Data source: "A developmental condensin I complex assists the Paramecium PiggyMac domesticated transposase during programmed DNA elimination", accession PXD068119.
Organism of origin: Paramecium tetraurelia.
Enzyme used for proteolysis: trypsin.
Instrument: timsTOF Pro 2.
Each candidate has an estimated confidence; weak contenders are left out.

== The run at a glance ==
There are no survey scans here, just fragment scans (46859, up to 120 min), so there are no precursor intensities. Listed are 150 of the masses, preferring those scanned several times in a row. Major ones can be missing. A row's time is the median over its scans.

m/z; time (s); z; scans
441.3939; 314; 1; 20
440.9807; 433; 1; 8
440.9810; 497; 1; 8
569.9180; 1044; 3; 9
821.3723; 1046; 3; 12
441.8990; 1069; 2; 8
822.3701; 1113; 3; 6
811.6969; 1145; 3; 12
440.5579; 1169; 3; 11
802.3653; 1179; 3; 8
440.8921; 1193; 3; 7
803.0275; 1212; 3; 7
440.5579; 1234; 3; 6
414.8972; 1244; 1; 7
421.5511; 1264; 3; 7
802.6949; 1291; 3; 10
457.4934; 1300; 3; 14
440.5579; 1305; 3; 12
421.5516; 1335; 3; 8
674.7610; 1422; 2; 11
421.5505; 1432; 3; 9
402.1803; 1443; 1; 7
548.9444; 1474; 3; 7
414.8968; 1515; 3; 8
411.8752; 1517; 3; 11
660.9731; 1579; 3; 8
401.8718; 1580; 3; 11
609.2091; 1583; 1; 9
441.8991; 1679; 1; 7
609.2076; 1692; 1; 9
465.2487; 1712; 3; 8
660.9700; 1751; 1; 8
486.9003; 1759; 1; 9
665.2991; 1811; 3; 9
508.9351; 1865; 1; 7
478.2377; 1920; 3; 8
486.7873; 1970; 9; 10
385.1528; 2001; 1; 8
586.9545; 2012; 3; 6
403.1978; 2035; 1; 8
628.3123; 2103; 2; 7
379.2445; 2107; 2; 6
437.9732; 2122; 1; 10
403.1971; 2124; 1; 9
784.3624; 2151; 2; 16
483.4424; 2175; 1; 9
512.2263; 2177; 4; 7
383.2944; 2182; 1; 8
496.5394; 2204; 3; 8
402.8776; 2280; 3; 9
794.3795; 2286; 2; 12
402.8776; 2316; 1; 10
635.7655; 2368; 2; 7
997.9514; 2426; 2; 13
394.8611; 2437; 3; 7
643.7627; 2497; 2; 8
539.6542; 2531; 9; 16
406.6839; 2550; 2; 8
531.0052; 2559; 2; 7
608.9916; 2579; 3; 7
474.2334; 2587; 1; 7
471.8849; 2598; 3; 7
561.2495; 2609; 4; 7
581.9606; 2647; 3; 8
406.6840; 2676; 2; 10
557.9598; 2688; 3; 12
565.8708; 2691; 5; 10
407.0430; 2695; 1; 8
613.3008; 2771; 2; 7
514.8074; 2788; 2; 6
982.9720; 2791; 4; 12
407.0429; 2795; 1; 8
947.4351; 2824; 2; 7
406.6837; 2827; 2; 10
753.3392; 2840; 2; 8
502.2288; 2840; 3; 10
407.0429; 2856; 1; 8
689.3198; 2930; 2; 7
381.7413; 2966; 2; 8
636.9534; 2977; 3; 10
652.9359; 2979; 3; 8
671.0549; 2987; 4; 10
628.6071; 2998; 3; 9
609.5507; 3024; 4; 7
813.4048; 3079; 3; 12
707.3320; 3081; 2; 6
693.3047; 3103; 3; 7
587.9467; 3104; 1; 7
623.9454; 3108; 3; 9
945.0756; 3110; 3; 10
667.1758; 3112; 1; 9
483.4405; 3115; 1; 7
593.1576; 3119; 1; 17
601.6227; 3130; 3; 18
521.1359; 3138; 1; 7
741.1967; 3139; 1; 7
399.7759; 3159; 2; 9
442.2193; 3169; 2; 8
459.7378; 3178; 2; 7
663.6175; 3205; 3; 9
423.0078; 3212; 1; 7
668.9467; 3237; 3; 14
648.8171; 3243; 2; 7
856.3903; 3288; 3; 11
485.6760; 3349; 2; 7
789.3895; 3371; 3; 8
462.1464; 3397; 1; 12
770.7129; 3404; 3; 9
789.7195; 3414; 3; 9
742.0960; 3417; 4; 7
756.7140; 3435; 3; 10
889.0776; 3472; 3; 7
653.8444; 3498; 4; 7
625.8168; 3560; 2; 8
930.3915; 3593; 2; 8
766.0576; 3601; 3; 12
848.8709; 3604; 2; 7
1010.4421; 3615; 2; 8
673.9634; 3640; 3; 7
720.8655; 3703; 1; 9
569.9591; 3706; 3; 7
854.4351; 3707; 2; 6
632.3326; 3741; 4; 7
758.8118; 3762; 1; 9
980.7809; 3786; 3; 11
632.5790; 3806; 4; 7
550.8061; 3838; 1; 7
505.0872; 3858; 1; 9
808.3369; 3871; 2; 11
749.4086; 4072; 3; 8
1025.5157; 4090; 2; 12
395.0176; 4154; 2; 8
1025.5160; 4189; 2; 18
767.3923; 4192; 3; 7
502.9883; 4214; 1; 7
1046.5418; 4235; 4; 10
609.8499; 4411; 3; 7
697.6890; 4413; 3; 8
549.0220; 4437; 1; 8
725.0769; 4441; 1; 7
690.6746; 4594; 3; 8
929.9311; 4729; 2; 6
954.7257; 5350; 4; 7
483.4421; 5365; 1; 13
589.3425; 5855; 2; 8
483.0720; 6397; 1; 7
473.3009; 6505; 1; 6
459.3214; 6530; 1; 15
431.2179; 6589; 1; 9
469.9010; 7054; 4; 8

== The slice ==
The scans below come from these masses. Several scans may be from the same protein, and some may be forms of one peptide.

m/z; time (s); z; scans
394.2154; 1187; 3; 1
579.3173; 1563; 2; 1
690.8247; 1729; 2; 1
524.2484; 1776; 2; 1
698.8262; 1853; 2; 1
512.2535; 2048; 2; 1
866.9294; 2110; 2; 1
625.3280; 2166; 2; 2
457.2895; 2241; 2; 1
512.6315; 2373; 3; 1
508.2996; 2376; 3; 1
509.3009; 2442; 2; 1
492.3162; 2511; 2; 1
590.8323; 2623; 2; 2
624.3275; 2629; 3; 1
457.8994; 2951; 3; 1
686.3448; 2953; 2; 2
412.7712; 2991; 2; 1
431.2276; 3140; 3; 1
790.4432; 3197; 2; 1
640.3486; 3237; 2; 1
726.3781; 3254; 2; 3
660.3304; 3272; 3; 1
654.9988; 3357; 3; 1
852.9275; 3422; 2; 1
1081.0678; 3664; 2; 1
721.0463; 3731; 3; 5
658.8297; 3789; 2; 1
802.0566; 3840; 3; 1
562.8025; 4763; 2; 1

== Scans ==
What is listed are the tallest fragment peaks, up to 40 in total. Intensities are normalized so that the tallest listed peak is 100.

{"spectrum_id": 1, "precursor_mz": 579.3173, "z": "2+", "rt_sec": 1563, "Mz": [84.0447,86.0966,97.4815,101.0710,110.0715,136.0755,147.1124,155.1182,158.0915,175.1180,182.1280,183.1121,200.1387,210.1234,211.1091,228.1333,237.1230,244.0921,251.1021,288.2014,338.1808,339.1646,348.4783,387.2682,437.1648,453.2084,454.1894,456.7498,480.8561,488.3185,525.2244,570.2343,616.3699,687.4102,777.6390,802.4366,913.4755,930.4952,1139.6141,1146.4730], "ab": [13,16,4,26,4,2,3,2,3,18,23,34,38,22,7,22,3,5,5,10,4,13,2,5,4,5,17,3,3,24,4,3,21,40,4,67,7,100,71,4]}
Annotation:
* 175.1180 = y1+ +R
* 288.2014 = y2+ +L
* 387.2682 = y3+ +V
* 488.3185 = y4+ +T
* 616.3699 = y5+ +Q
* 687.4102 = y6+ +A
* 802.4366 = y7+ +D
* 930.4952 = y8+ +Q
* 228.1333 = b2+ +QV
* 158.0915 = y1-NH3+
* 913.4755 = y8-NH3+
* 456.7498 = y8-H2O++
* 210.1234 = b2-H2O+
* 211.1091 = b2-NH3+
* 338.1808 = b3-H2O+
* 339.1646 = b3-NH3+
* 453.2084 = b4-H2O+
* 454.1894 = b4-NH3+
* 525.2244 = b5-NH3+
* 101.0710 = a1+
* 200.1387 = a2+
* 244.0921 = internal QD
* 84.0447 = immonium Q-NH3
* 86.0966 = immonium L/I
Assignment: QVQDAQTVLR - very high, 99%
Source protein: Trichocyst matrix protein (GSPATT00022885001, A0E345)

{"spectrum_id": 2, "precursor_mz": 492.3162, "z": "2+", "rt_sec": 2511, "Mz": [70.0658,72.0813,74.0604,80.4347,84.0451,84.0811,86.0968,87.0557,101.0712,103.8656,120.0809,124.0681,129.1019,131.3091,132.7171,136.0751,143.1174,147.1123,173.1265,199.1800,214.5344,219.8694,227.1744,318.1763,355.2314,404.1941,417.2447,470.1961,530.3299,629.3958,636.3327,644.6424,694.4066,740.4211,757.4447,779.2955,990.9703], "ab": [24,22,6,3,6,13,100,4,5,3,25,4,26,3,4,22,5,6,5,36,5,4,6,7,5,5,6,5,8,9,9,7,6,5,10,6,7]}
Annotation:
* 147.1123 = y1+ +K
* 318.1763 = y3+ +GN
* 417.2447 = y4+ +V
* 530.3299 = y5+ +L
* 629.3958 = y6+ +V
* 227.1744 = b2+ +II
* 355.2314 = b3+ +Q
* 129.1019 = y1-H2O+
* 740.4211 = y7-NH3+
* 199.1800 = a2+
* 72.0813 = immonium V
* 84.0451 = immonium Q-NH3
* 84.0811 = immonium K-NH3
* 86.0968 = immonium L/I
* 87.0557 = immonium N
* 101.0712 = immonium Q
Assignment: IIQVLVGNK - very high, 99%
Source protein: Rab_B23 protein (rab_B23, Q3SD27)

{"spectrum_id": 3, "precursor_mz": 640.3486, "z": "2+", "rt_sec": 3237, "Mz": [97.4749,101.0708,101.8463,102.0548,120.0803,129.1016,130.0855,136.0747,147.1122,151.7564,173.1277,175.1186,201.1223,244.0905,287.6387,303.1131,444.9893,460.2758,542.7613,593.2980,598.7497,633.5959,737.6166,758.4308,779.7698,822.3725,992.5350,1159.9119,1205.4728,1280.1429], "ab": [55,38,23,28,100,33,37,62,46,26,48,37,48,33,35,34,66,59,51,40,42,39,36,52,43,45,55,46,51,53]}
Annotation:
* 147.1122 = y1+ +K
* 460.2758 = y4+ +ALE
* 758.4308 = y7+ +ANI
* 992.5350 = y9+ +SF
* 201.1223 = b2+ +LS
* 593.2980 = b6+
* 129.1016 = y1-H2O+
* 130.0855 = y1-NH3+
* 173.1277 = a2+
* 102.0548 = immonium E
* 120.0803 = immonium F
Assignment: LSSSFANIALEK - very high, 99%
Source protein: CAAX prenyl protease 2/Lysostaphin resistance protein A-like domain-containing protein (GSPATT00005404001, A0BQ36)

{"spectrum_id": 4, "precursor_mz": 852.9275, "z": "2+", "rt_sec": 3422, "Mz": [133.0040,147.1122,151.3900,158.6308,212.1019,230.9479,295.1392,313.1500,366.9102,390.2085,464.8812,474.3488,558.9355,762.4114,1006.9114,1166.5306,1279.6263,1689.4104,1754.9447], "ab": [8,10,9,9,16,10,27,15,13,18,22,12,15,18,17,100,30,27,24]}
Annotation:
* 147.1122 = y1+ +K
* 762.4114 = y6+
* 1166.5306 = y10+
* 1279.6263 = y11+ +I
* 212.1019 = b2+ +NP
* 313.1500 = b3+ +T
* 295.1392 = b3-H2O+
Assignment: NPTLISDSDIQTLC[Carbamidomethyl]K - high, 90%
Source protein: 4a-hydroxytetrahydrobiopterin dehydratase (GSPATT00013466001, A0D4Q2)

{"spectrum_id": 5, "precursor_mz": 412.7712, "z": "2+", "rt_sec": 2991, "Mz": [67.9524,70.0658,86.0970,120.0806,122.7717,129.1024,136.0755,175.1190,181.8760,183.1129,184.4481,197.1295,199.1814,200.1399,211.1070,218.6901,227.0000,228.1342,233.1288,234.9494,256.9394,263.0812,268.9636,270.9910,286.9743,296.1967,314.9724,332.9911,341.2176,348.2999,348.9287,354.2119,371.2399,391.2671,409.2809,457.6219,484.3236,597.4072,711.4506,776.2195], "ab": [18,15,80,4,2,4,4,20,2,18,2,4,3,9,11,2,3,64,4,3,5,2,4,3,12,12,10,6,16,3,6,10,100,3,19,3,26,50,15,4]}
Annotation:
* 175.1190 = y1+ +R
* 371.2399 = y3+ +PV
* 484.3236 = y4+ +I
* 597.4072 = y5+ +L
* 711.4506 = y6+ +N
* 228.1342 = b2+ +LN
* 341.2176 = b3+ +L
* 354.2119 = y3-NH3+
* 211.1070 = b2-NH3+
* 200.1399 = a2+
* 197.1295 = internal PV
* 70.0658 = immonium P
* 86.0970 = immonium L/I
Assignment: LNLIPVR - very high, 98%
Source protein: Small ribosomal subunit protein uS5 (GSPATT00029722001, A0BKM4)

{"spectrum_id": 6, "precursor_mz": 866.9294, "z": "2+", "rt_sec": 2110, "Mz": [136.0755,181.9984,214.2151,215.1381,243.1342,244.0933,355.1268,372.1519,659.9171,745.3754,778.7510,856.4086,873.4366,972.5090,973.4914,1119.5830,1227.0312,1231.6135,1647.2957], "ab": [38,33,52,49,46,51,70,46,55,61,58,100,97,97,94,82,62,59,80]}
Annotation:
* 745.3754 = y6+
* 873.4366 = y7+ +Q
* 972.5090 = y8+ +V
* 1119.5830 = y9+ +F
* 243.1342 = b2+ +LE
* 856.4086 = y7-NH3+
* 215.1381 = a2+
* 244.0933 = internal QD
* 372.1519 = internal QDQ
Assignment: LEQDQFVQNQQEVK - high, 90%
Source protein: FACT complex subunit (GSPATT00031143001, A0BQU7)

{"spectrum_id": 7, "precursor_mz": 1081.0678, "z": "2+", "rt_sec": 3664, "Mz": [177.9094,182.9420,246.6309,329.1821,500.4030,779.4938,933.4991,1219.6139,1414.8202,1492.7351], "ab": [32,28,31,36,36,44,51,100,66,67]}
Annotation:
* 933.4991 = y10+
* 1219.6139 = y13+ +GTQ
* 1492.7351 = y15+ +C[Carbamidomethyl]I
* 329.1821 = b3+ +LTN
Assignment: LTNLVQC[Carbamidomethyl]IGTQSAIAQTASGK - low, 60%
Source protein: Trichocyst matrix protein (GSPATT00022885001, A0E345), if the peptide is right

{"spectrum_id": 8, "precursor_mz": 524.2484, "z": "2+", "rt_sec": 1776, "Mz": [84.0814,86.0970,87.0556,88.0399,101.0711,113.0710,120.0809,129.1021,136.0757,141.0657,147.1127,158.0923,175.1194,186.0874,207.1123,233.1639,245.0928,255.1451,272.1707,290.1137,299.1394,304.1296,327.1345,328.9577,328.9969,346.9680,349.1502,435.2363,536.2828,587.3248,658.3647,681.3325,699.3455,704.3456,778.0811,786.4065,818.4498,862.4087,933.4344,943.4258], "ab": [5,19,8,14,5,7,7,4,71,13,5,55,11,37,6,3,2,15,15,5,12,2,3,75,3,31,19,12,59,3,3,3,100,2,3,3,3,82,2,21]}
Annotation:
* 175.1194 = y1+ +R
* 272.1707 = y2+ +P
* 435.2363 = y3+ +Y
* 536.2828 = y4+ +T
* 699.3455 = y5+ +Y
* 862.4087 = y6+ +Y
* 186.0874 = b2+ +NA
* 349.1502 = b3+ +Y
* 255.1451 = y2-NH3+
* 681.3325 = y5-H2O+
* 87.0556 = a1+
* 158.0923 = a2+
* 299.1394 = internal YY-CO
* 327.1345 = internal YY
* 136.0757 = immonium Y
Assignment: NAYYTYPR - very high, 99%
Source protein: Transmembrane protein (GSPATT00016990001, A0DHT6)

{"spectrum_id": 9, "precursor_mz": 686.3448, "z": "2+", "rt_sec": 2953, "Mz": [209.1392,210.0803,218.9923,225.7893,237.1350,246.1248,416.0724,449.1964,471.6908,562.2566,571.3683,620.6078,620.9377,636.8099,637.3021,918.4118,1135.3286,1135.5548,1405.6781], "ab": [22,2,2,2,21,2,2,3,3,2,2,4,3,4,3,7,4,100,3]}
Annotation:
* 1135.5548 = y9+
* 237.1350 = b2+ +HV
* 209.1392 = a2+
Assignment: HVPNFSC[Carbamidomethyl]LIER - low, 60%
Source protein: Transmembrane protein (GSPATT00016990001, A0DHT6), if the peptide is right

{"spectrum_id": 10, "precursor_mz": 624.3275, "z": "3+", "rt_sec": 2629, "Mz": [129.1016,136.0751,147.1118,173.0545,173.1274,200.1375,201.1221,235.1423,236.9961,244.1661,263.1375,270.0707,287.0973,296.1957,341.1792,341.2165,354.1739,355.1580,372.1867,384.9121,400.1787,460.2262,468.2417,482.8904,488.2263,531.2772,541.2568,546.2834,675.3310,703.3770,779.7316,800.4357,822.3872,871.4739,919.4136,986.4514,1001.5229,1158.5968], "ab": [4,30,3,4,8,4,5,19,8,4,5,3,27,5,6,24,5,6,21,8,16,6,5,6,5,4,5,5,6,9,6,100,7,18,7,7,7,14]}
Annotation:
* 147.1118 = y1+ +K
* 244.1661 = y2+ +P
* 341.2165 = y3+ +P
* 235.1423 = y4++ +Q
* 703.3770 = y6+ +PH
* 800.4357 = y7+ +P
* 871.4739 = y8+ +A
* 1158.5968 = y11+ +SAE
* 173.0545 = b2+ +GD
* 287.0973 = b3+ +N
* 400.1787 = b4+ +I
* 129.1016 = y1-H2O+
* 270.0707 = b3-NH3+
* 372.1867 = a4+
* 173.1274 = internal IS-CO
* 201.1221 = internal IS
* 460.2262 = internal PPHQ
Assignment: GDNIISLSAEAPPHQPPK - very high, 99%
Source protein: Sm protein B (GSPATT00037295001, A0CCJ3)

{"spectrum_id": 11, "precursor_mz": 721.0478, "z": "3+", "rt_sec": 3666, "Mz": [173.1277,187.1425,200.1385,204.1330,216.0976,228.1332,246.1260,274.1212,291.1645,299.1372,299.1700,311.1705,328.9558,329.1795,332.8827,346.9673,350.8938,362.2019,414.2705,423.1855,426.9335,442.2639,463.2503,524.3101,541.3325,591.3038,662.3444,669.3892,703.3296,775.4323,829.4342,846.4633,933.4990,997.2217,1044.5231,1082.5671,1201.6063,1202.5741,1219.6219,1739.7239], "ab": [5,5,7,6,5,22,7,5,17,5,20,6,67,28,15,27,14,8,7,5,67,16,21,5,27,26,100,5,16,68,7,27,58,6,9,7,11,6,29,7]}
Annotation:
* 204.1330 = y2+ +GK
* 291.1645 = y3+ +S
* 362.2019 = y4+ +A
* 463.2503 = y5+ +T
* 591.3038 = y6+ +Q
* 662.3444 = y7+ +A
* 775.4323 = y8+ +I
* 846.4633 = y9+ +A
* 933.4990 = y10+ +S
* 1219.6219 = y13+ +GTQ
* 329.1795 = b3+ +LTN
* 442.2639 = b4+ +L
* 541.3325 = b5+ +V
* 669.3892 = b6+ +Q
* 1044.5231 = y11-NH3+
* 1201.6063 = y13-H2O+
* 311.1705 = b3-H2O+
* 524.3101 = b5-NH3+
* 1082.5671 = b10-H2O+
* 187.1425 = a2+
* 414.2705 = a4+
* 200.1385 = internal NL-CO
* 216.0976 = internal TN
* 228.1332 = internal NL
* 246.1260 = internal C[Carbamidomethyl]I-CO
* 274.1212 = internal C[Carbamidomethyl]I
Assignment: LTNLVQC[Carbamidomethyl]IGTQSAIAQTASGK - very high, 99%
Source protein: Trichocyst matrix protein (GSPATT00022885001, A0E345)

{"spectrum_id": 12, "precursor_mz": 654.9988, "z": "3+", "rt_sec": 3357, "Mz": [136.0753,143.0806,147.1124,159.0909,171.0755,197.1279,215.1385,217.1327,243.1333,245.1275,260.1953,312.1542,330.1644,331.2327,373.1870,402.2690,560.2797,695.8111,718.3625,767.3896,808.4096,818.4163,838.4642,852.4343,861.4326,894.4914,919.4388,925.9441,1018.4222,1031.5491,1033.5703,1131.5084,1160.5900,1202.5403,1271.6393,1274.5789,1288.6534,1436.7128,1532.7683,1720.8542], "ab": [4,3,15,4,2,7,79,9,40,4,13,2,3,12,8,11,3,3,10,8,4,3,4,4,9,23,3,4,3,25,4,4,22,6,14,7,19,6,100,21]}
Annotation:
* 147.1124 = y1+ +K
* 260.1953 = y2+ +L
* 331.2327 = y3+ +A
* 402.2690 = y4+ +A
* 894.4914 = y8+
* 1031.5491 = y9+ +H
* 1160.5900 = y10+ +E
* 1288.6534 = y11+ +Q
* 718.3625 = y12++ +F
* 1532.7683 = y13+ +P
* 1720.8542 = y15+ +ST
* 243.1333 = b2+ +LE
* 330.1644 = b3+ +S
* 808.4096 = y14-H2O++
* 312.1542 = b3-H2O+
* 215.1385 = a2+
* 143.0806 = internal AA
* 217.1327 = internal PF-CO
* 245.1275 = internal PF
* 373.1870 = internal PFQ
* 136.0753 = immonium Y
Assignment: LESTPFQEHSEYLAALK - very high, 99%
Source protein: Small ribosomal subunit protein uS5 (GSPATT00029722001, A0BKM4)

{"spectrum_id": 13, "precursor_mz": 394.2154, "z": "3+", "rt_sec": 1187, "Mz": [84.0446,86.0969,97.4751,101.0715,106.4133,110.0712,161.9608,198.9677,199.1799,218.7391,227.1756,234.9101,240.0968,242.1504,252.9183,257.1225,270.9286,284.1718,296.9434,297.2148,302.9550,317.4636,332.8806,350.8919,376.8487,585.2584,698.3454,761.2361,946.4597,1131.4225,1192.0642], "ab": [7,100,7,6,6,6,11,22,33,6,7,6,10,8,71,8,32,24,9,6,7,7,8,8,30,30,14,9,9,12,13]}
Annotation:
* 284.1718 = y2+ +HK
* 585.2584 = y5+ +ADD
* 698.3454 = y6+ +I
* 227.1756 = b2+ +II
* 199.1799 = a2+
* 242.1504 = internal IQ
* 257.1225 = internal QQ
* 84.0446 = immonium Q-NH3
* 86.0969 = immonium L/I
* 101.0715 = immonium Q
* 110.0712 = immonium H
Assignment: IIQQIADDHK - low, 45%; or LIQQIADDHK - low, 45%
Source protein: Peptidase M24 domain-containing protein (GSPATT00004441001, A0BCT0)

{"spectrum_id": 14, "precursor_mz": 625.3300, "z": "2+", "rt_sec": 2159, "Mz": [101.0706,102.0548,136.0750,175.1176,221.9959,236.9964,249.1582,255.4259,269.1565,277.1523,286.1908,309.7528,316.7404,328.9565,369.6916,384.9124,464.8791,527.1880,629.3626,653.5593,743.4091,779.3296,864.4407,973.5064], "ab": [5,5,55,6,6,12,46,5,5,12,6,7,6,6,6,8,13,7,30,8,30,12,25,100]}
Annotation:
* 175.1176 = y1+ +R
* 629.3626 = y6+
* 743.4091 = y7+ +N
* 973.5064 = y9+ +TE
* 277.1523 = b2+ +YI
* 249.1582 = a2+
* 102.0548 = immonium E
* 136.0750 = immonium Y
Assignment: YITENGLAVNR - high, 90%
Source protein: Methionine aminopeptidase (GSPATT00032184001, A0BTT5)

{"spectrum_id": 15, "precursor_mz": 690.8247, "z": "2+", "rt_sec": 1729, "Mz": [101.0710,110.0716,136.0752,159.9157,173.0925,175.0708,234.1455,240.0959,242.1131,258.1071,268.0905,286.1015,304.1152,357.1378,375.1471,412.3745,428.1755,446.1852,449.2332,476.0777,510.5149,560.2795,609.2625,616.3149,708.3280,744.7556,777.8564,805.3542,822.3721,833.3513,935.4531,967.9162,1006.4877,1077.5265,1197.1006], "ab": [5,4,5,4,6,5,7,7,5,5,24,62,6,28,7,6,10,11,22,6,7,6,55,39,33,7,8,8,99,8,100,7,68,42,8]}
Annotation:
* 234.1455 = y2+ +SK
* 449.2332 = y4+ +NT
* 609.2625 = y5+ +C[Carbamidomethyl]
* 708.3280 = y6+ +V
* 822.3721 = y7+ +N
* 935.4531 = y8+ +L
* 1006.4877 = y9+ +A
* 1077.5265 = y10+ +A
* 304.1152 = b3+ +DST
* 375.1471 = b4+ +A
* 446.1852 = b5+ +A
* 805.3542 = y7-NH3+
* 286.1015 = b3-H2O+
* 357.1378 = b4-H2O+
* 428.1755 = b5-H2O+
* 175.0708 = a2+
* 173.0925 = internal TA
Assignment: DSTAALNVC[Carbamidomethyl]NTSK - very high, 99%
Source protein: Trichocyst matrix protein (GSPATT00022885001, A0E345)

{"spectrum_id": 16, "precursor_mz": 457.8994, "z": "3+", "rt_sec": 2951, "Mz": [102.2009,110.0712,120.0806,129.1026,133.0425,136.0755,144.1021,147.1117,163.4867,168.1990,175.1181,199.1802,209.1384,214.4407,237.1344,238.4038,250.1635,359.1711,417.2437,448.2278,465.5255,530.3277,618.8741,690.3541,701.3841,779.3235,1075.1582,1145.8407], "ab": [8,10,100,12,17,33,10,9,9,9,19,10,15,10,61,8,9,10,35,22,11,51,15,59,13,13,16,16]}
Annotation:
* 175.1181 = y1+ +R
* 417.2437 = y3+ +IE
* 530.3277 = y4+ +L
* 690.3541 = y5+ +C[Carbamidomethyl]
* 237.1344 = b2+ +HV
* 448.2278 = b4+ +PN
* 209.1384 = a2+
* 359.1711 = internal PNF
* 110.0712 = immonium H
* 120.0806 = immonium F
* 133.0425 = immonium C(cam)
Assignment: HVPNFSC[Carbamidomethyl]LIER - very high, 99%
Source protein: Transmembrane protein (GSPATT00016990001, A0DHT6)

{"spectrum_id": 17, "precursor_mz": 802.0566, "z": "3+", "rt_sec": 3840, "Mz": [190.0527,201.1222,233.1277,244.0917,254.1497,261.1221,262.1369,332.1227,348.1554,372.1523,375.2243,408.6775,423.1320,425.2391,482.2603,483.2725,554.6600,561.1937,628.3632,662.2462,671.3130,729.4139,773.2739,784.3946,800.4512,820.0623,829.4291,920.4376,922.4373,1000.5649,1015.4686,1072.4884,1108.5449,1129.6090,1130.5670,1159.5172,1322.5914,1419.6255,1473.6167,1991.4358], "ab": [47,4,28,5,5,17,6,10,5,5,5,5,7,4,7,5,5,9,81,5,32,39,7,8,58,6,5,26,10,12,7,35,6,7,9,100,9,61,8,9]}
Annotation:
* 262.1369 = y2+ +DK
* 375.2243 = y3+ +L
* 628.3632 = y6+ +PGV
* 729.4139 = y7+ +T
* 800.4512 = y8+ +A
* 1000.5649 = y10+ +SI
* 1129.6090 = y11+ +E
* 190.0527 = b1+ +[Acetyl]-M[Oxidation]
* 561.1937 = b4+ +DQQ
* 662.2462 = b5+ +T
* 1015.4686 = b18++
* 773.2739 = b6-H2O+
* 1473.6167 = b12-H2O+
* 201.1222 = internal SI
* 244.0917 = internal DQ
* 254.1497 = internal PGV
* 372.1523 = internal DQQ
* 482.2603 = internal PGVLD
Assignment: [Acetyl]-M[Oxidation]DQQTEQDKLESIATPGVLDK - very high, 99%
Source protein: Peptidase M24 domain-containing protein (GSPATT00004441001, A0BCT0)

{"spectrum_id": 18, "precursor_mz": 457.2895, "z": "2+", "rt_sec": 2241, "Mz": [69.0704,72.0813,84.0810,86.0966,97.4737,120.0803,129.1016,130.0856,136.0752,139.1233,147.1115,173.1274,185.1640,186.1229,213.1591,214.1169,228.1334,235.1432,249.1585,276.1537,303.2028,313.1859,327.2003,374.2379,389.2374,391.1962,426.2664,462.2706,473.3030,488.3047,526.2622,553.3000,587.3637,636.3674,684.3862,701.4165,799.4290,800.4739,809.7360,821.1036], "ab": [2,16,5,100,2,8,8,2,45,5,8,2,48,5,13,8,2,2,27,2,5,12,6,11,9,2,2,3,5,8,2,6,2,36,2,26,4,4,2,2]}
Annotation:
* 147.1115 = y1+ +K
* 276.1537 = y2+ +E
* 389.2374 = y3+ +L
* 488.3047 = y4+ +V
* 587.3637 = y5+ +V
* 701.4165 = y6+ +N
* 800.4739 = y7+ +V
* 213.1591 = b2+ +IV
* 327.2003 = b3+ +N
* 426.2664 = b4+ +V
* 129.1016 = y1-H2O+
* 130.0856 = y1-NH3+
* 684.3862 = y6-NH3+
* 185.1640 = a2+
* 186.1229 = internal VN-CO
* 214.1169 = internal VN
* 313.1859 = internal VNV
* 72.0813 = immonium V
* 84.0810 = immonium K-NH3
* 86.0966 = immonium L/I
Assignment: IVNVVLEK - very high, 99%
Source protein: Peptidase M24 domain-containing protein (GSPATT00004441001, A0BCT0)
Probably mixed in: LYYVAGVK [z=2] - y3+ 303.2028, y4+ 374.2379, y5+ 473.3030, y6+ 636.3674, y7+ 799.4290

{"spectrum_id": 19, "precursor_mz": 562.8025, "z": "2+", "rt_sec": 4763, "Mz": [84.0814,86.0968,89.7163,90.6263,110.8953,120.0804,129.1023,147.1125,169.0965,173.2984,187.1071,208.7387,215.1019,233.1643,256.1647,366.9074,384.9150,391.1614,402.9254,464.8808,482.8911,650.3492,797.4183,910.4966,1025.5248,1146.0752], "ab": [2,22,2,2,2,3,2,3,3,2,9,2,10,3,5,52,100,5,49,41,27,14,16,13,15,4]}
Annotation:
* 147.1125 = y1+ +K
* 650.3492 = y5+
* 797.4183 = y6+ +F
* 910.4966 = y7+ +L
* 1025.5248 = y8+ +D
* 215.1019 = b2+ +VD
* 129.1023 = y1-H2O+
* 187.1071 = a2+
* 391.1614 = internal FNE
* 84.0814 = immonium K-NH3
* 86.0968 = immonium L/I
* 120.0804 = immonium F
Assignment: VDLFNEFLK - very high, 99%
Source protein: 2-oxoglutarate dehydrogenase, mitochondrial (PTMB.81, Q6BGE2)

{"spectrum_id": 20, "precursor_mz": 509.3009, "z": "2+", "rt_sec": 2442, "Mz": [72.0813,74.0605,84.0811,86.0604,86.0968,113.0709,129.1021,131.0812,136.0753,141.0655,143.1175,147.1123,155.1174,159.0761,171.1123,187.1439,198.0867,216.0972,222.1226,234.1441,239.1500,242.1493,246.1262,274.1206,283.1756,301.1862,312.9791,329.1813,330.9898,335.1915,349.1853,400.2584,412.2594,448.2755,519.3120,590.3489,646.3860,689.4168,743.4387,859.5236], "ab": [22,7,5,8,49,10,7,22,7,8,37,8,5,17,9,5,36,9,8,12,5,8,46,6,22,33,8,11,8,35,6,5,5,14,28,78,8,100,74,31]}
Annotation:
* 147.1123 = y1+ +K
* 234.1441 = y2+ +S
* 335.1915 = y3+ +T
* 448.2755 = y4+ +I
* 519.3120 = y5+ +A
* 590.3489 = y6+ +A
* 689.4168 = y7+ +V
* 859.5236 = y9+ +GI
* 159.0761 = b2+ +GT
* 216.0972 = b3+ +G
* 329.1813 = b4+ +I
* 129.1021 = y1-H2O+
* 141.0655 = b2-H2O+
* 198.0867 = b3-H2O+
* 131.0812 = a2+
* 301.1862 = a4+
* 143.1175 = internal GI-CO
* 171.1123 = internal GI
* 242.1493 = internal VAA
* 72.0813 = immonium V
* 74.0605 = immonium T
* 84.0811 = immonium K-NH3
* 86.0968 = immonium L/I
Assignment: GTGIVAAITSK - very high, 99%
Source protein: Small ribosomal subunit protein uS5 (GSPATT00029722001, A0BKM4)

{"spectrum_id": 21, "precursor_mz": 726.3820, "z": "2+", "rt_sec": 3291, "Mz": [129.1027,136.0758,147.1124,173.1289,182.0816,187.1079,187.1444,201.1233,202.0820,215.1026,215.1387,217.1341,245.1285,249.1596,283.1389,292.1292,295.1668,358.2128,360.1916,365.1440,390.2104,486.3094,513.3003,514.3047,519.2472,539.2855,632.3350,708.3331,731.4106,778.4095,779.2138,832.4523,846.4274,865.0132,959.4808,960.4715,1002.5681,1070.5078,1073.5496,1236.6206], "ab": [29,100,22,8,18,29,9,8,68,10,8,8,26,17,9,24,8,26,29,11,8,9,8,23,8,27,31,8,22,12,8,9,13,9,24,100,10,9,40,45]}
Annotation:
* 390.2104 = y3+ +SQR
* 519.2472 = y4+ +E
* 632.3350 = y5+ +I
* 731.4106 = y6+ +V
* 846.4274 = y7+ +D
* 960.4715 = y8+ +N
* 1073.5496 = y9+ +L
* 1236.6206 = y10+ +Y
* 215.1387 = b2+ +IT
* 360.1916 = b3-H2O+
* 187.1444 = a2+
* 187.1079 = internal DV-CO
* 215.1026 = internal DV
* 136.0758 = immonium Y
Assignment: ITYLNDVIESQR at M+1 - very high, 99%
Source protein: MORN repeat protein (GSPATT00016399001, A0DEV6)

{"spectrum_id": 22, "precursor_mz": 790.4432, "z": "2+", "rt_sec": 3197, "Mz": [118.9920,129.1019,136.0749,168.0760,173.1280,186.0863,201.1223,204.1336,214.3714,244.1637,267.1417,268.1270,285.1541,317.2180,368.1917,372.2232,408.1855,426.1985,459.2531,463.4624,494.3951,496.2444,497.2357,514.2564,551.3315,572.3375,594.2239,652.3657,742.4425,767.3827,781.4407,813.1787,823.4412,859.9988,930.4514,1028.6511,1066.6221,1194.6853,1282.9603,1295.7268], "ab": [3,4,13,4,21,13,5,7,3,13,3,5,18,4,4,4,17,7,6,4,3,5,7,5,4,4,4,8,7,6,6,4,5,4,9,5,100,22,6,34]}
Annotation:
* 244.1637 = y2+ +PK
* 372.2232 = y3+ +Q
* 459.2531 = y4+ +S
* 572.3375 = y5+ +I
* 742.4425 = y7+ +GL
* 1066.6221 = y10+ +PNI
* 1194.6853 = y12+ +GA
* 1295.7268 = y13+ +T
* 186.0863 = b2+ +QG
* 285.1541 = b3+ +V
* 514.2564 = b6+ +TGA
* 129.1019 = y1-H2O+
* 168.0760 = b2-H2O+
* 267.1417 = b3-H2O+
* 268.1270 = b3-NH3+
* 368.1917 = b4-H2O+
* 426.1985 = b5-NH3+
* 496.2444 = b6-H2O+
* 497.2357 = b6-NH3+
* 781.4407 = precursor-H2O++
* 173.1280 = internal VT-CO
* 201.1223 = internal VT
Assignment: QGVTGAPNIGLISQPK - very high, 99%
Source protein: Sm protein B (GSPATT00037295001, A0CCJ3)

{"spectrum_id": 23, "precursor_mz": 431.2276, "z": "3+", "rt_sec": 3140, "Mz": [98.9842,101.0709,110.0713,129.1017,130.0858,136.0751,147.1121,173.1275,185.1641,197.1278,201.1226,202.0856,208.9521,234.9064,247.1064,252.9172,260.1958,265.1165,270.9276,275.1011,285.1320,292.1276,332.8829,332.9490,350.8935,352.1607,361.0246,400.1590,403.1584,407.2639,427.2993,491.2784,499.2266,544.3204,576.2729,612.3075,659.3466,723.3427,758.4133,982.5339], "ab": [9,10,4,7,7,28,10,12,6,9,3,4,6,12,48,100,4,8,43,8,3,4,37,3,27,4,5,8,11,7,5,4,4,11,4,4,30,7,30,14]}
Annotation:
* 147.1121 = y1+ +K
* 260.1958 = y2+ +L
* 407.2639 = y3+ +F
* 544.3204 = y4+ +H
* 659.3466 = y5+ +D
* 758.4133 = y6+ +V
* 129.1017 = y1-H2O+
* 130.0858 = y1-NH3+
* 982.5339 = y8-NH3+
* 491.2784 = y8-H2O++
* 275.1011 = b2-H2O+
* 403.1584 = b3-H2O+
* 265.1165 = a2+
* 352.1607 = internal VDH
* 400.1590 = internal DHF
* 499.2266 = internal VDHF
* 101.0709 = immonium Q
* 110.0713 = immonium H
* 136.0751 = immonium Y
Assignment: EYQIVDHFLK - very high, 99%
Source protein: Small ribosomal subunit protein uS5 (GSPATT00029722001, A0BKM4)

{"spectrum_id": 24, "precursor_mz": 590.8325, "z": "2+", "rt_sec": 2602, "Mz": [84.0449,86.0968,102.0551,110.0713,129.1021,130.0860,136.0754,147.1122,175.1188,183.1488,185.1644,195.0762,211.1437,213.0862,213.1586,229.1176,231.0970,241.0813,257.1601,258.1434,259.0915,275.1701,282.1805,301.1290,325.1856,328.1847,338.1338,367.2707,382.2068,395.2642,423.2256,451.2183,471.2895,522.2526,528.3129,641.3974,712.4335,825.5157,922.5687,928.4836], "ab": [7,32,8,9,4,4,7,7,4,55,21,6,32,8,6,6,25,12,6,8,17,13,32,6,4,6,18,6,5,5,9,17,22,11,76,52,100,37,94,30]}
Annotation:
* 147.1122 = y1+ +K
* 275.1701 = y2+ +Q
* 471.2895 = y4+ +PV
* 528.3129 = y5+ +G
* 641.3974 = y6+ +I
* 712.4335 = y7+ +A
* 825.5157 = y8+ +L
* 922.5687 = y9+ +P
* 259.0915 = b2+ +EE
* 129.1021 = y1-H2O+
* 130.0860 = y1-NH3+
* 257.1601 = y2-H2O+
* 258.1434 = y2-NH3+
* 241.0813 = b2-H2O+
* 338.1338 = b3-H2O+
* 451.2183 = b4-H2O+
* 522.2526 = b5-H2O+
* 102.0551 = a1+
* 231.0970 = a2+
* 183.1488 = internal PL-CO
* 211.1437 = internal PL
* 282.1805 = internal PLA
* 325.1856 = internal PVQ
* 382.2068 = internal GPVQ
* 395.2642 = internal PLAI
* 84.0449 = immonium E-H2O
* 86.0968 = immonium L/I
Assignment: EEPLAIGPVQK - very high, 99%
Source protein: Small ribosomal subunit protein uS5 (GSPATT00029722001, A0BKM4)

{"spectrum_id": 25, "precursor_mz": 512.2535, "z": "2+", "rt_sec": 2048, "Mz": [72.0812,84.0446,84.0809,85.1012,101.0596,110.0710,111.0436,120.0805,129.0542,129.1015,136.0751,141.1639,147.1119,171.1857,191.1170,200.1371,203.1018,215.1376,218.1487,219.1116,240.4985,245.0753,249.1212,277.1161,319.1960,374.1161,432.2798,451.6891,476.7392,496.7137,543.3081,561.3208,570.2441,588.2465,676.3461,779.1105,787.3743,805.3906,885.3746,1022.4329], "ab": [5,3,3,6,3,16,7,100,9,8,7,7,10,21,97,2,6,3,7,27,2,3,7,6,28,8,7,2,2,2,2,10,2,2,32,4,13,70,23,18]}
Annotation:
* 147.1119 = y1+ +K
* 218.1487 = y2+ +A
* 319.1960 = y3+ +T
* 432.2798 = y4+ +I
* 561.3208 = y5+ +E
* 676.3461 = y6+ +D
* 805.3906 = y7+ +E
* 219.1116 = b2+ +AF
* 129.1015 = y1-H2O+
* 200.1371 = y2-H2O+
* 543.3081 = y5-H2O+
* 787.3743 = y7-H2O+
* 191.1170 = a2+
* 215.1376 = internal IT
* 245.0753 = internal ED
* 249.1212 = internal FE-CO
* 277.1161 = internal FE
* 374.1161 = internal EDE
* 84.0446 = immonium E-H2O
* 84.0809 = immonium K-NH3
* 120.0805 = immonium F
Assignment: AFEDEITAK - very high, 99%
Source protein: Peptidase M24 domain-containing protein (GSPATT00004441001, A0BCT0)

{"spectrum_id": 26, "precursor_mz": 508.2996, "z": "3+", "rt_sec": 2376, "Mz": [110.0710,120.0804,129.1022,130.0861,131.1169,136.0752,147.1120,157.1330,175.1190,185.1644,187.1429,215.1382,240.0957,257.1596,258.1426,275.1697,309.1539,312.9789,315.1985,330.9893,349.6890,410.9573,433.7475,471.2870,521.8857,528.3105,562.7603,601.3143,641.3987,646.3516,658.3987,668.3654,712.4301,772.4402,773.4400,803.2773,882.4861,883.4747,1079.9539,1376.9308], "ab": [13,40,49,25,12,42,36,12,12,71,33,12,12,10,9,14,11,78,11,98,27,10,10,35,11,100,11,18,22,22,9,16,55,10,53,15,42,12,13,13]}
Compared with scan 24, this peptide measures about 342.23 Da heavier. The peaks in common include that scan's y1+, y2+, y4+, y5+, y6+ and y7+. Moved by the same mass: scan 24's b2+ to 601.3143 (b5+ here).
Annotation:
* 147.1120 = y1+ +K
* 275.1697 = y2+ +Q
* 471.2870 = y4+ +PV
* 528.3105 = y5+ +G
* 641.3987 = y6+ +I
* 712.4301 = y7+ +A
* 215.1382 = b2+ +TL
* 601.3143 = b5+ +KEE
* 349.6890 = b6++ +P
* 882.4861 = b8+ +LA
* 129.1022 = y1-H2O+
* 130.0861 = y1-NH3+
* 257.1596 = y2-H2O+
* 258.1426 = y2-NH3+
* 187.1429 = a2+
Assignment: TLKEEPLAIGPVQK - very high, 99%
Source protein: Small ribosomal subunit protein uS5 (GSPATT00029722001, A0BKM4)

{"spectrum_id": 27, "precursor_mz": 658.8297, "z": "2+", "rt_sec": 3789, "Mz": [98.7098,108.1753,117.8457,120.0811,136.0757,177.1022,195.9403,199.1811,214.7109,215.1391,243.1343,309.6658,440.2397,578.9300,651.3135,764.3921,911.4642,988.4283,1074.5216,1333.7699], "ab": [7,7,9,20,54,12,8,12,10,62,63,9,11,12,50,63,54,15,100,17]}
Annotation:
* 651.3135 = y5+
* 764.3921 = y6+ +I
* 911.4642 = y7+ +F
* 1074.5216 = y8+ +Y
* 243.1343 = b2+ +IE
* 215.1391 = a2+
* 120.0811 = immonium F
* 136.0757 = immonium Y
Assignment: IEYFIFNNEK - high, 90%
Source protein: MORN repeat protein (GSPATT00016399001, A0DEV6)

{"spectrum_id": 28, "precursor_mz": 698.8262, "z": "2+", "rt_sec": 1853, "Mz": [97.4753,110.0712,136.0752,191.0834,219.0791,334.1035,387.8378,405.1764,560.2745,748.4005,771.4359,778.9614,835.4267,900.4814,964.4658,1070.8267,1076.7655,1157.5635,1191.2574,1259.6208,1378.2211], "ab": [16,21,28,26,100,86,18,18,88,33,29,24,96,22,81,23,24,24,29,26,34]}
Annotation:
* 748.4005 = y7+
* 835.4267 = y8+ +S
* 964.4658 = y9+ +E
* 219.0791 = b2+ +M[Oxidation]A
* 334.1035 = b3+ +D
* 191.0834 = a2+
Assignment: M[Oxidation]ADVESGAVM[Oxidation]NLK - high, 90%
Source protein: a variant or close relative of Transmembrane protein (GSPATT00016990001, A0DHT6)

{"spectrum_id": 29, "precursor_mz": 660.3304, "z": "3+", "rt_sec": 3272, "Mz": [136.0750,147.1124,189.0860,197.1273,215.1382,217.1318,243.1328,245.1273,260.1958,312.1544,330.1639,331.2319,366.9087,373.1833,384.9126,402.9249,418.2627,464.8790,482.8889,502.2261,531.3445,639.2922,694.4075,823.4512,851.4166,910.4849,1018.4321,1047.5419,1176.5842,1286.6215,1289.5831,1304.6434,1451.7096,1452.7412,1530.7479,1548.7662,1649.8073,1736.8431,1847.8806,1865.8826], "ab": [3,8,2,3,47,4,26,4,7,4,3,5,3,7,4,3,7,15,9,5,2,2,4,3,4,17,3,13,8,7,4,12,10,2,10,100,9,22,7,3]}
Annotation:
* 147.1124 = y1+ +K
* 260.1958 = y2+ +L
* 331.2319 = y3+ +A
* 418.2627 = y4+ +S
* 531.3445 = y5+ +L
* 694.4075 = y6+ +Y
* 823.4512 = y7+ +E
* 910.4849 = y8+ +S
* 1047.5419 = y9+ +H
* 1176.5842 = y10+ +E
* 1304.6434 = y11+ +Q
* 1451.7096 = y12+ +F
* 1548.7662 = y13+ +P
* 1649.8073 = y14+ +T
* 1736.8431 = y15+ +S
* 1865.8826 = y16+ +E
* 243.1328 = b2+ +LE
* 330.1639 = b3+ +S
* 1286.6215 = y11-H2O+
* 1530.7479 = y13-H2O+
* 1847.8806 = y16-H2O+
* 312.1544 = b3-H2O+
* 215.1382 = a2+
* 189.0860 = internal ST
* 217.1318 = internal PF-CO
* 245.1273 = internal PF
* 373.1833 = internal PFQ
* 502.2261 = internal PFQE
* 136.0750 = immonium Y
Assignment: LESTPFQEHSEYLSALK - very high, 99%
Source protein: a variant or close relative of Small ribosomal subunit protein uS5 (GSPATT00029722001, A0BKM4)

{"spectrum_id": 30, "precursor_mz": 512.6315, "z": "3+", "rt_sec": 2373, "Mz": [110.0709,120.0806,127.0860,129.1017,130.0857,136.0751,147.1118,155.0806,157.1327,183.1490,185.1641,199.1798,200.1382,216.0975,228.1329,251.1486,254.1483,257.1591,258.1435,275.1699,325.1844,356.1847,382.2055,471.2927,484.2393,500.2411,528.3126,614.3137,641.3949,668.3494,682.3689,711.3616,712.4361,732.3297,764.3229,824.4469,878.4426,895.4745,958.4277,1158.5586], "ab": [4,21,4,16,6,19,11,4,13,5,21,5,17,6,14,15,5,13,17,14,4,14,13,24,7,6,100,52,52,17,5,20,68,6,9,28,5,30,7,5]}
Compared with scan 24, the neutral mass is about 355.22 Da heavier. Recurring here: that scan's y1+, y2+, y4+, y5+, y6+ and y7+. Shifted by that mass: that scan's b2+ to 614.3137 (b5+ here).
Annotation:
* 147.1118 = y1+ +K
* 275.1699 = y2+ +Q
* 471.2927 = y4+ +PV
* 528.3126 = y5+ +G
* 641.3949 = y6+ +I
* 712.4361 = y7+ +A
* 228.1329 = b2+ +NL
* 614.3137 = b5+ +KEE
* 711.3616 = b6+ +P
* 356.1847 = b6++
* 824.4469 = b7+ +L
* 895.4745 = b8+ +A
* 129.1017 = y1-H2O+
* 130.0857 = y1-NH3+
* 257.1591 = y2-H2O+
* 258.1435 = y2-NH3+
* 200.1382 = a2+
* 127.0860 = internal GP-CO
* 155.0806 = internal GP
* 254.1483 = internal GPV
* 325.1844 = internal PVQ
* 382.2055 = internal GPVQ
* 484.2393 = internal KEEP
Assignment: NLKEEPLAIGPVQK - very high, 99%
Source protein: a variant or close relative of Small ribosomal subunit protein uS5 (GSPATT00029722001, A0BKM4)

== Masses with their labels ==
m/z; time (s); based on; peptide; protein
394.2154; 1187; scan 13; IIQQIADDHK (I or L uncertain); Peptidase M24 domain-containing protein (A0BCT0)
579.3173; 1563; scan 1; QVQDAQTVLR; Trichocyst matrix protein (A0E345)
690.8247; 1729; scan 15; DSTAALNVC[Carbamidomethyl]NTSK; Trichocyst matrix protein (A0E345)
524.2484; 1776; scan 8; NAYYTYPR; Transmembrane protein (A0DHT6)
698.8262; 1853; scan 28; M[Oxidation]ADVESGAVM[Oxidation]NLK; a variant or close relative of Transmembrane protein (A0DHT6)
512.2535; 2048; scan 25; AFEDEITAK; Peptidase M24 domain-containing protein (A0BCT0)
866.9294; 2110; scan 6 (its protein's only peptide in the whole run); LEQDQFVQNQQEVK; FACT complex subunit (A0BQU7) (rests on one peptide)
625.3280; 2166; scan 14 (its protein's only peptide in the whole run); YITENGLAVNR; Methionine aminopeptidase (A0BTT5) (rests on one peptide)
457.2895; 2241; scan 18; IVNVVLEK; Peptidase M24 domain-containing protein (A0BCT0)
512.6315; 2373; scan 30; NLKEEPLAIGPVQK; a variant or close relative of Small ribosomal subunit protein uS5 (A0BKM4)
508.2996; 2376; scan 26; TLKEEPLAIGPVQK; Small ribosomal subunit protein uS5 (A0BKM4)
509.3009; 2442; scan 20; GTGIVAAITSK; Small ribosomal subunit protein uS5 (A0BKM4)
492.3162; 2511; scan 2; IIQVLVGNK; Rab_B23 protein (Q3SD27)
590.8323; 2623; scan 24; EEPLAIGPVQK; Small ribosomal subunit protein uS5 (A0BKM4)
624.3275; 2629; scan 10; GDNIISLSAEAPPHQPPK; Sm protein B (A0CCJ3)
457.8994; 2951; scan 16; HVPNFSC[Carbamidomethyl]LIER; Transmembrane protein (A0DHT6)
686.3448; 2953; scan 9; HVPNFSC[Carbamidomethyl]LIER (uncertain); Transmembrane protein (A0DHT6), if the peptide is right
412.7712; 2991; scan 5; LNLIPVR; Small ribosomal subunit protein uS5 (A0BKM4)
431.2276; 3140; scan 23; EYQIVDHFLK; Small ribosomal subunit protein uS5 (A0BKM4)
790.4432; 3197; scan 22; QGVTGAPNIGLISQPK; Sm protein B (A0CCJ3)
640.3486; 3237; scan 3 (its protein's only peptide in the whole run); LSSSFANIALEK; CAAX prenyl protease 2/Lysostaphin resistance protein A-like domain-containing protein (A0BQ36) (rests on one peptide)
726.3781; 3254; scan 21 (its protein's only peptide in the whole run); ITYLNDVIESQR at M+1; MORN repeat protein (A0DEV6) (rests on one peptide)
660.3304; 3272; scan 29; LESTPFQEHSEYLSALK; a variant or close relative of Small ribosomal subunit protein uS5 (A0BKM4)
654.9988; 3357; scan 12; LESTPFQEHSEYLAALK; Small ribosomal subunit protein uS5 (A0BKM4)
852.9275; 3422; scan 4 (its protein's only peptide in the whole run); NPTLISDSDIQTLC[Carbamidomethyl]K; 4a-hydroxytetrahydrobiopterin dehydratase (A0D4Q2) (rests on one peptide)
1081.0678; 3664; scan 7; LTNLVQC[Carbamidomethyl]IGTQSAIAQTASGK (uncertain); Trichocyst matrix protein (A0E345), if the peptide is right
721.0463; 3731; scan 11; LTNLVQC[Carbamidomethyl]IGTQSAIAQTASGK; Trichocyst matrix protein (A0E345)
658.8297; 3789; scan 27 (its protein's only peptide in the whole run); IEYFIFNNEK; MORN repeat protein (A0DEV6) (rests on one peptide)
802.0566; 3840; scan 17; [Acetyl]-M[Oxidation]DQQTEQDKLESIATPGVLDK; Peptidase M24 domain-containing protein (A0BCT0)
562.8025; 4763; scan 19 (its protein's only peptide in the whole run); VDLFNEFLK; PTMB.81 (rests on one peptide)

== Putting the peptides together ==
- Scans 1, 11 and 15: 3 peptides of Trichocyst matrix protein (GSPATT00022885001, A0E345). These scans cover residues 89-111 and 279-299 of its 366 residues. Scan 7 may belong here too.
- Scans 5, 12, 20, 23, 24, 26, 29 and 30: 8 peptides of Small ribosomal subunit protein uS5 (GSPATT00029722001, A0BKM4) or of its close relatives.
- Scans 8, 16 and 28: 3 peptides of Transmembrane protein (GSPATT00016990001, A0DHT6) or of its close relatives. Scan 9 may belong here too.
- Scans 10 and 22: 2 peptides of Sm protein B (GSPATT00037295001, A0CCJ3). These scans cover residues 69-86 and 103-118 of its 138 residues.
- Scans 13, 17, 18 and 25: 4 peptides of Peptidase M24 domain-containing protein (GSPATT00004441001, A0BCT0). These scans cover residues 1-21, 28-35, 165-174 and 276-284 of its 371 residues.
- Scans 21 and 27: 2 peptides of MORN repeat protein (GSPATT00016399001, A0DEV6). These scans cover residues 113-122 and 330-341 of its 356 residues.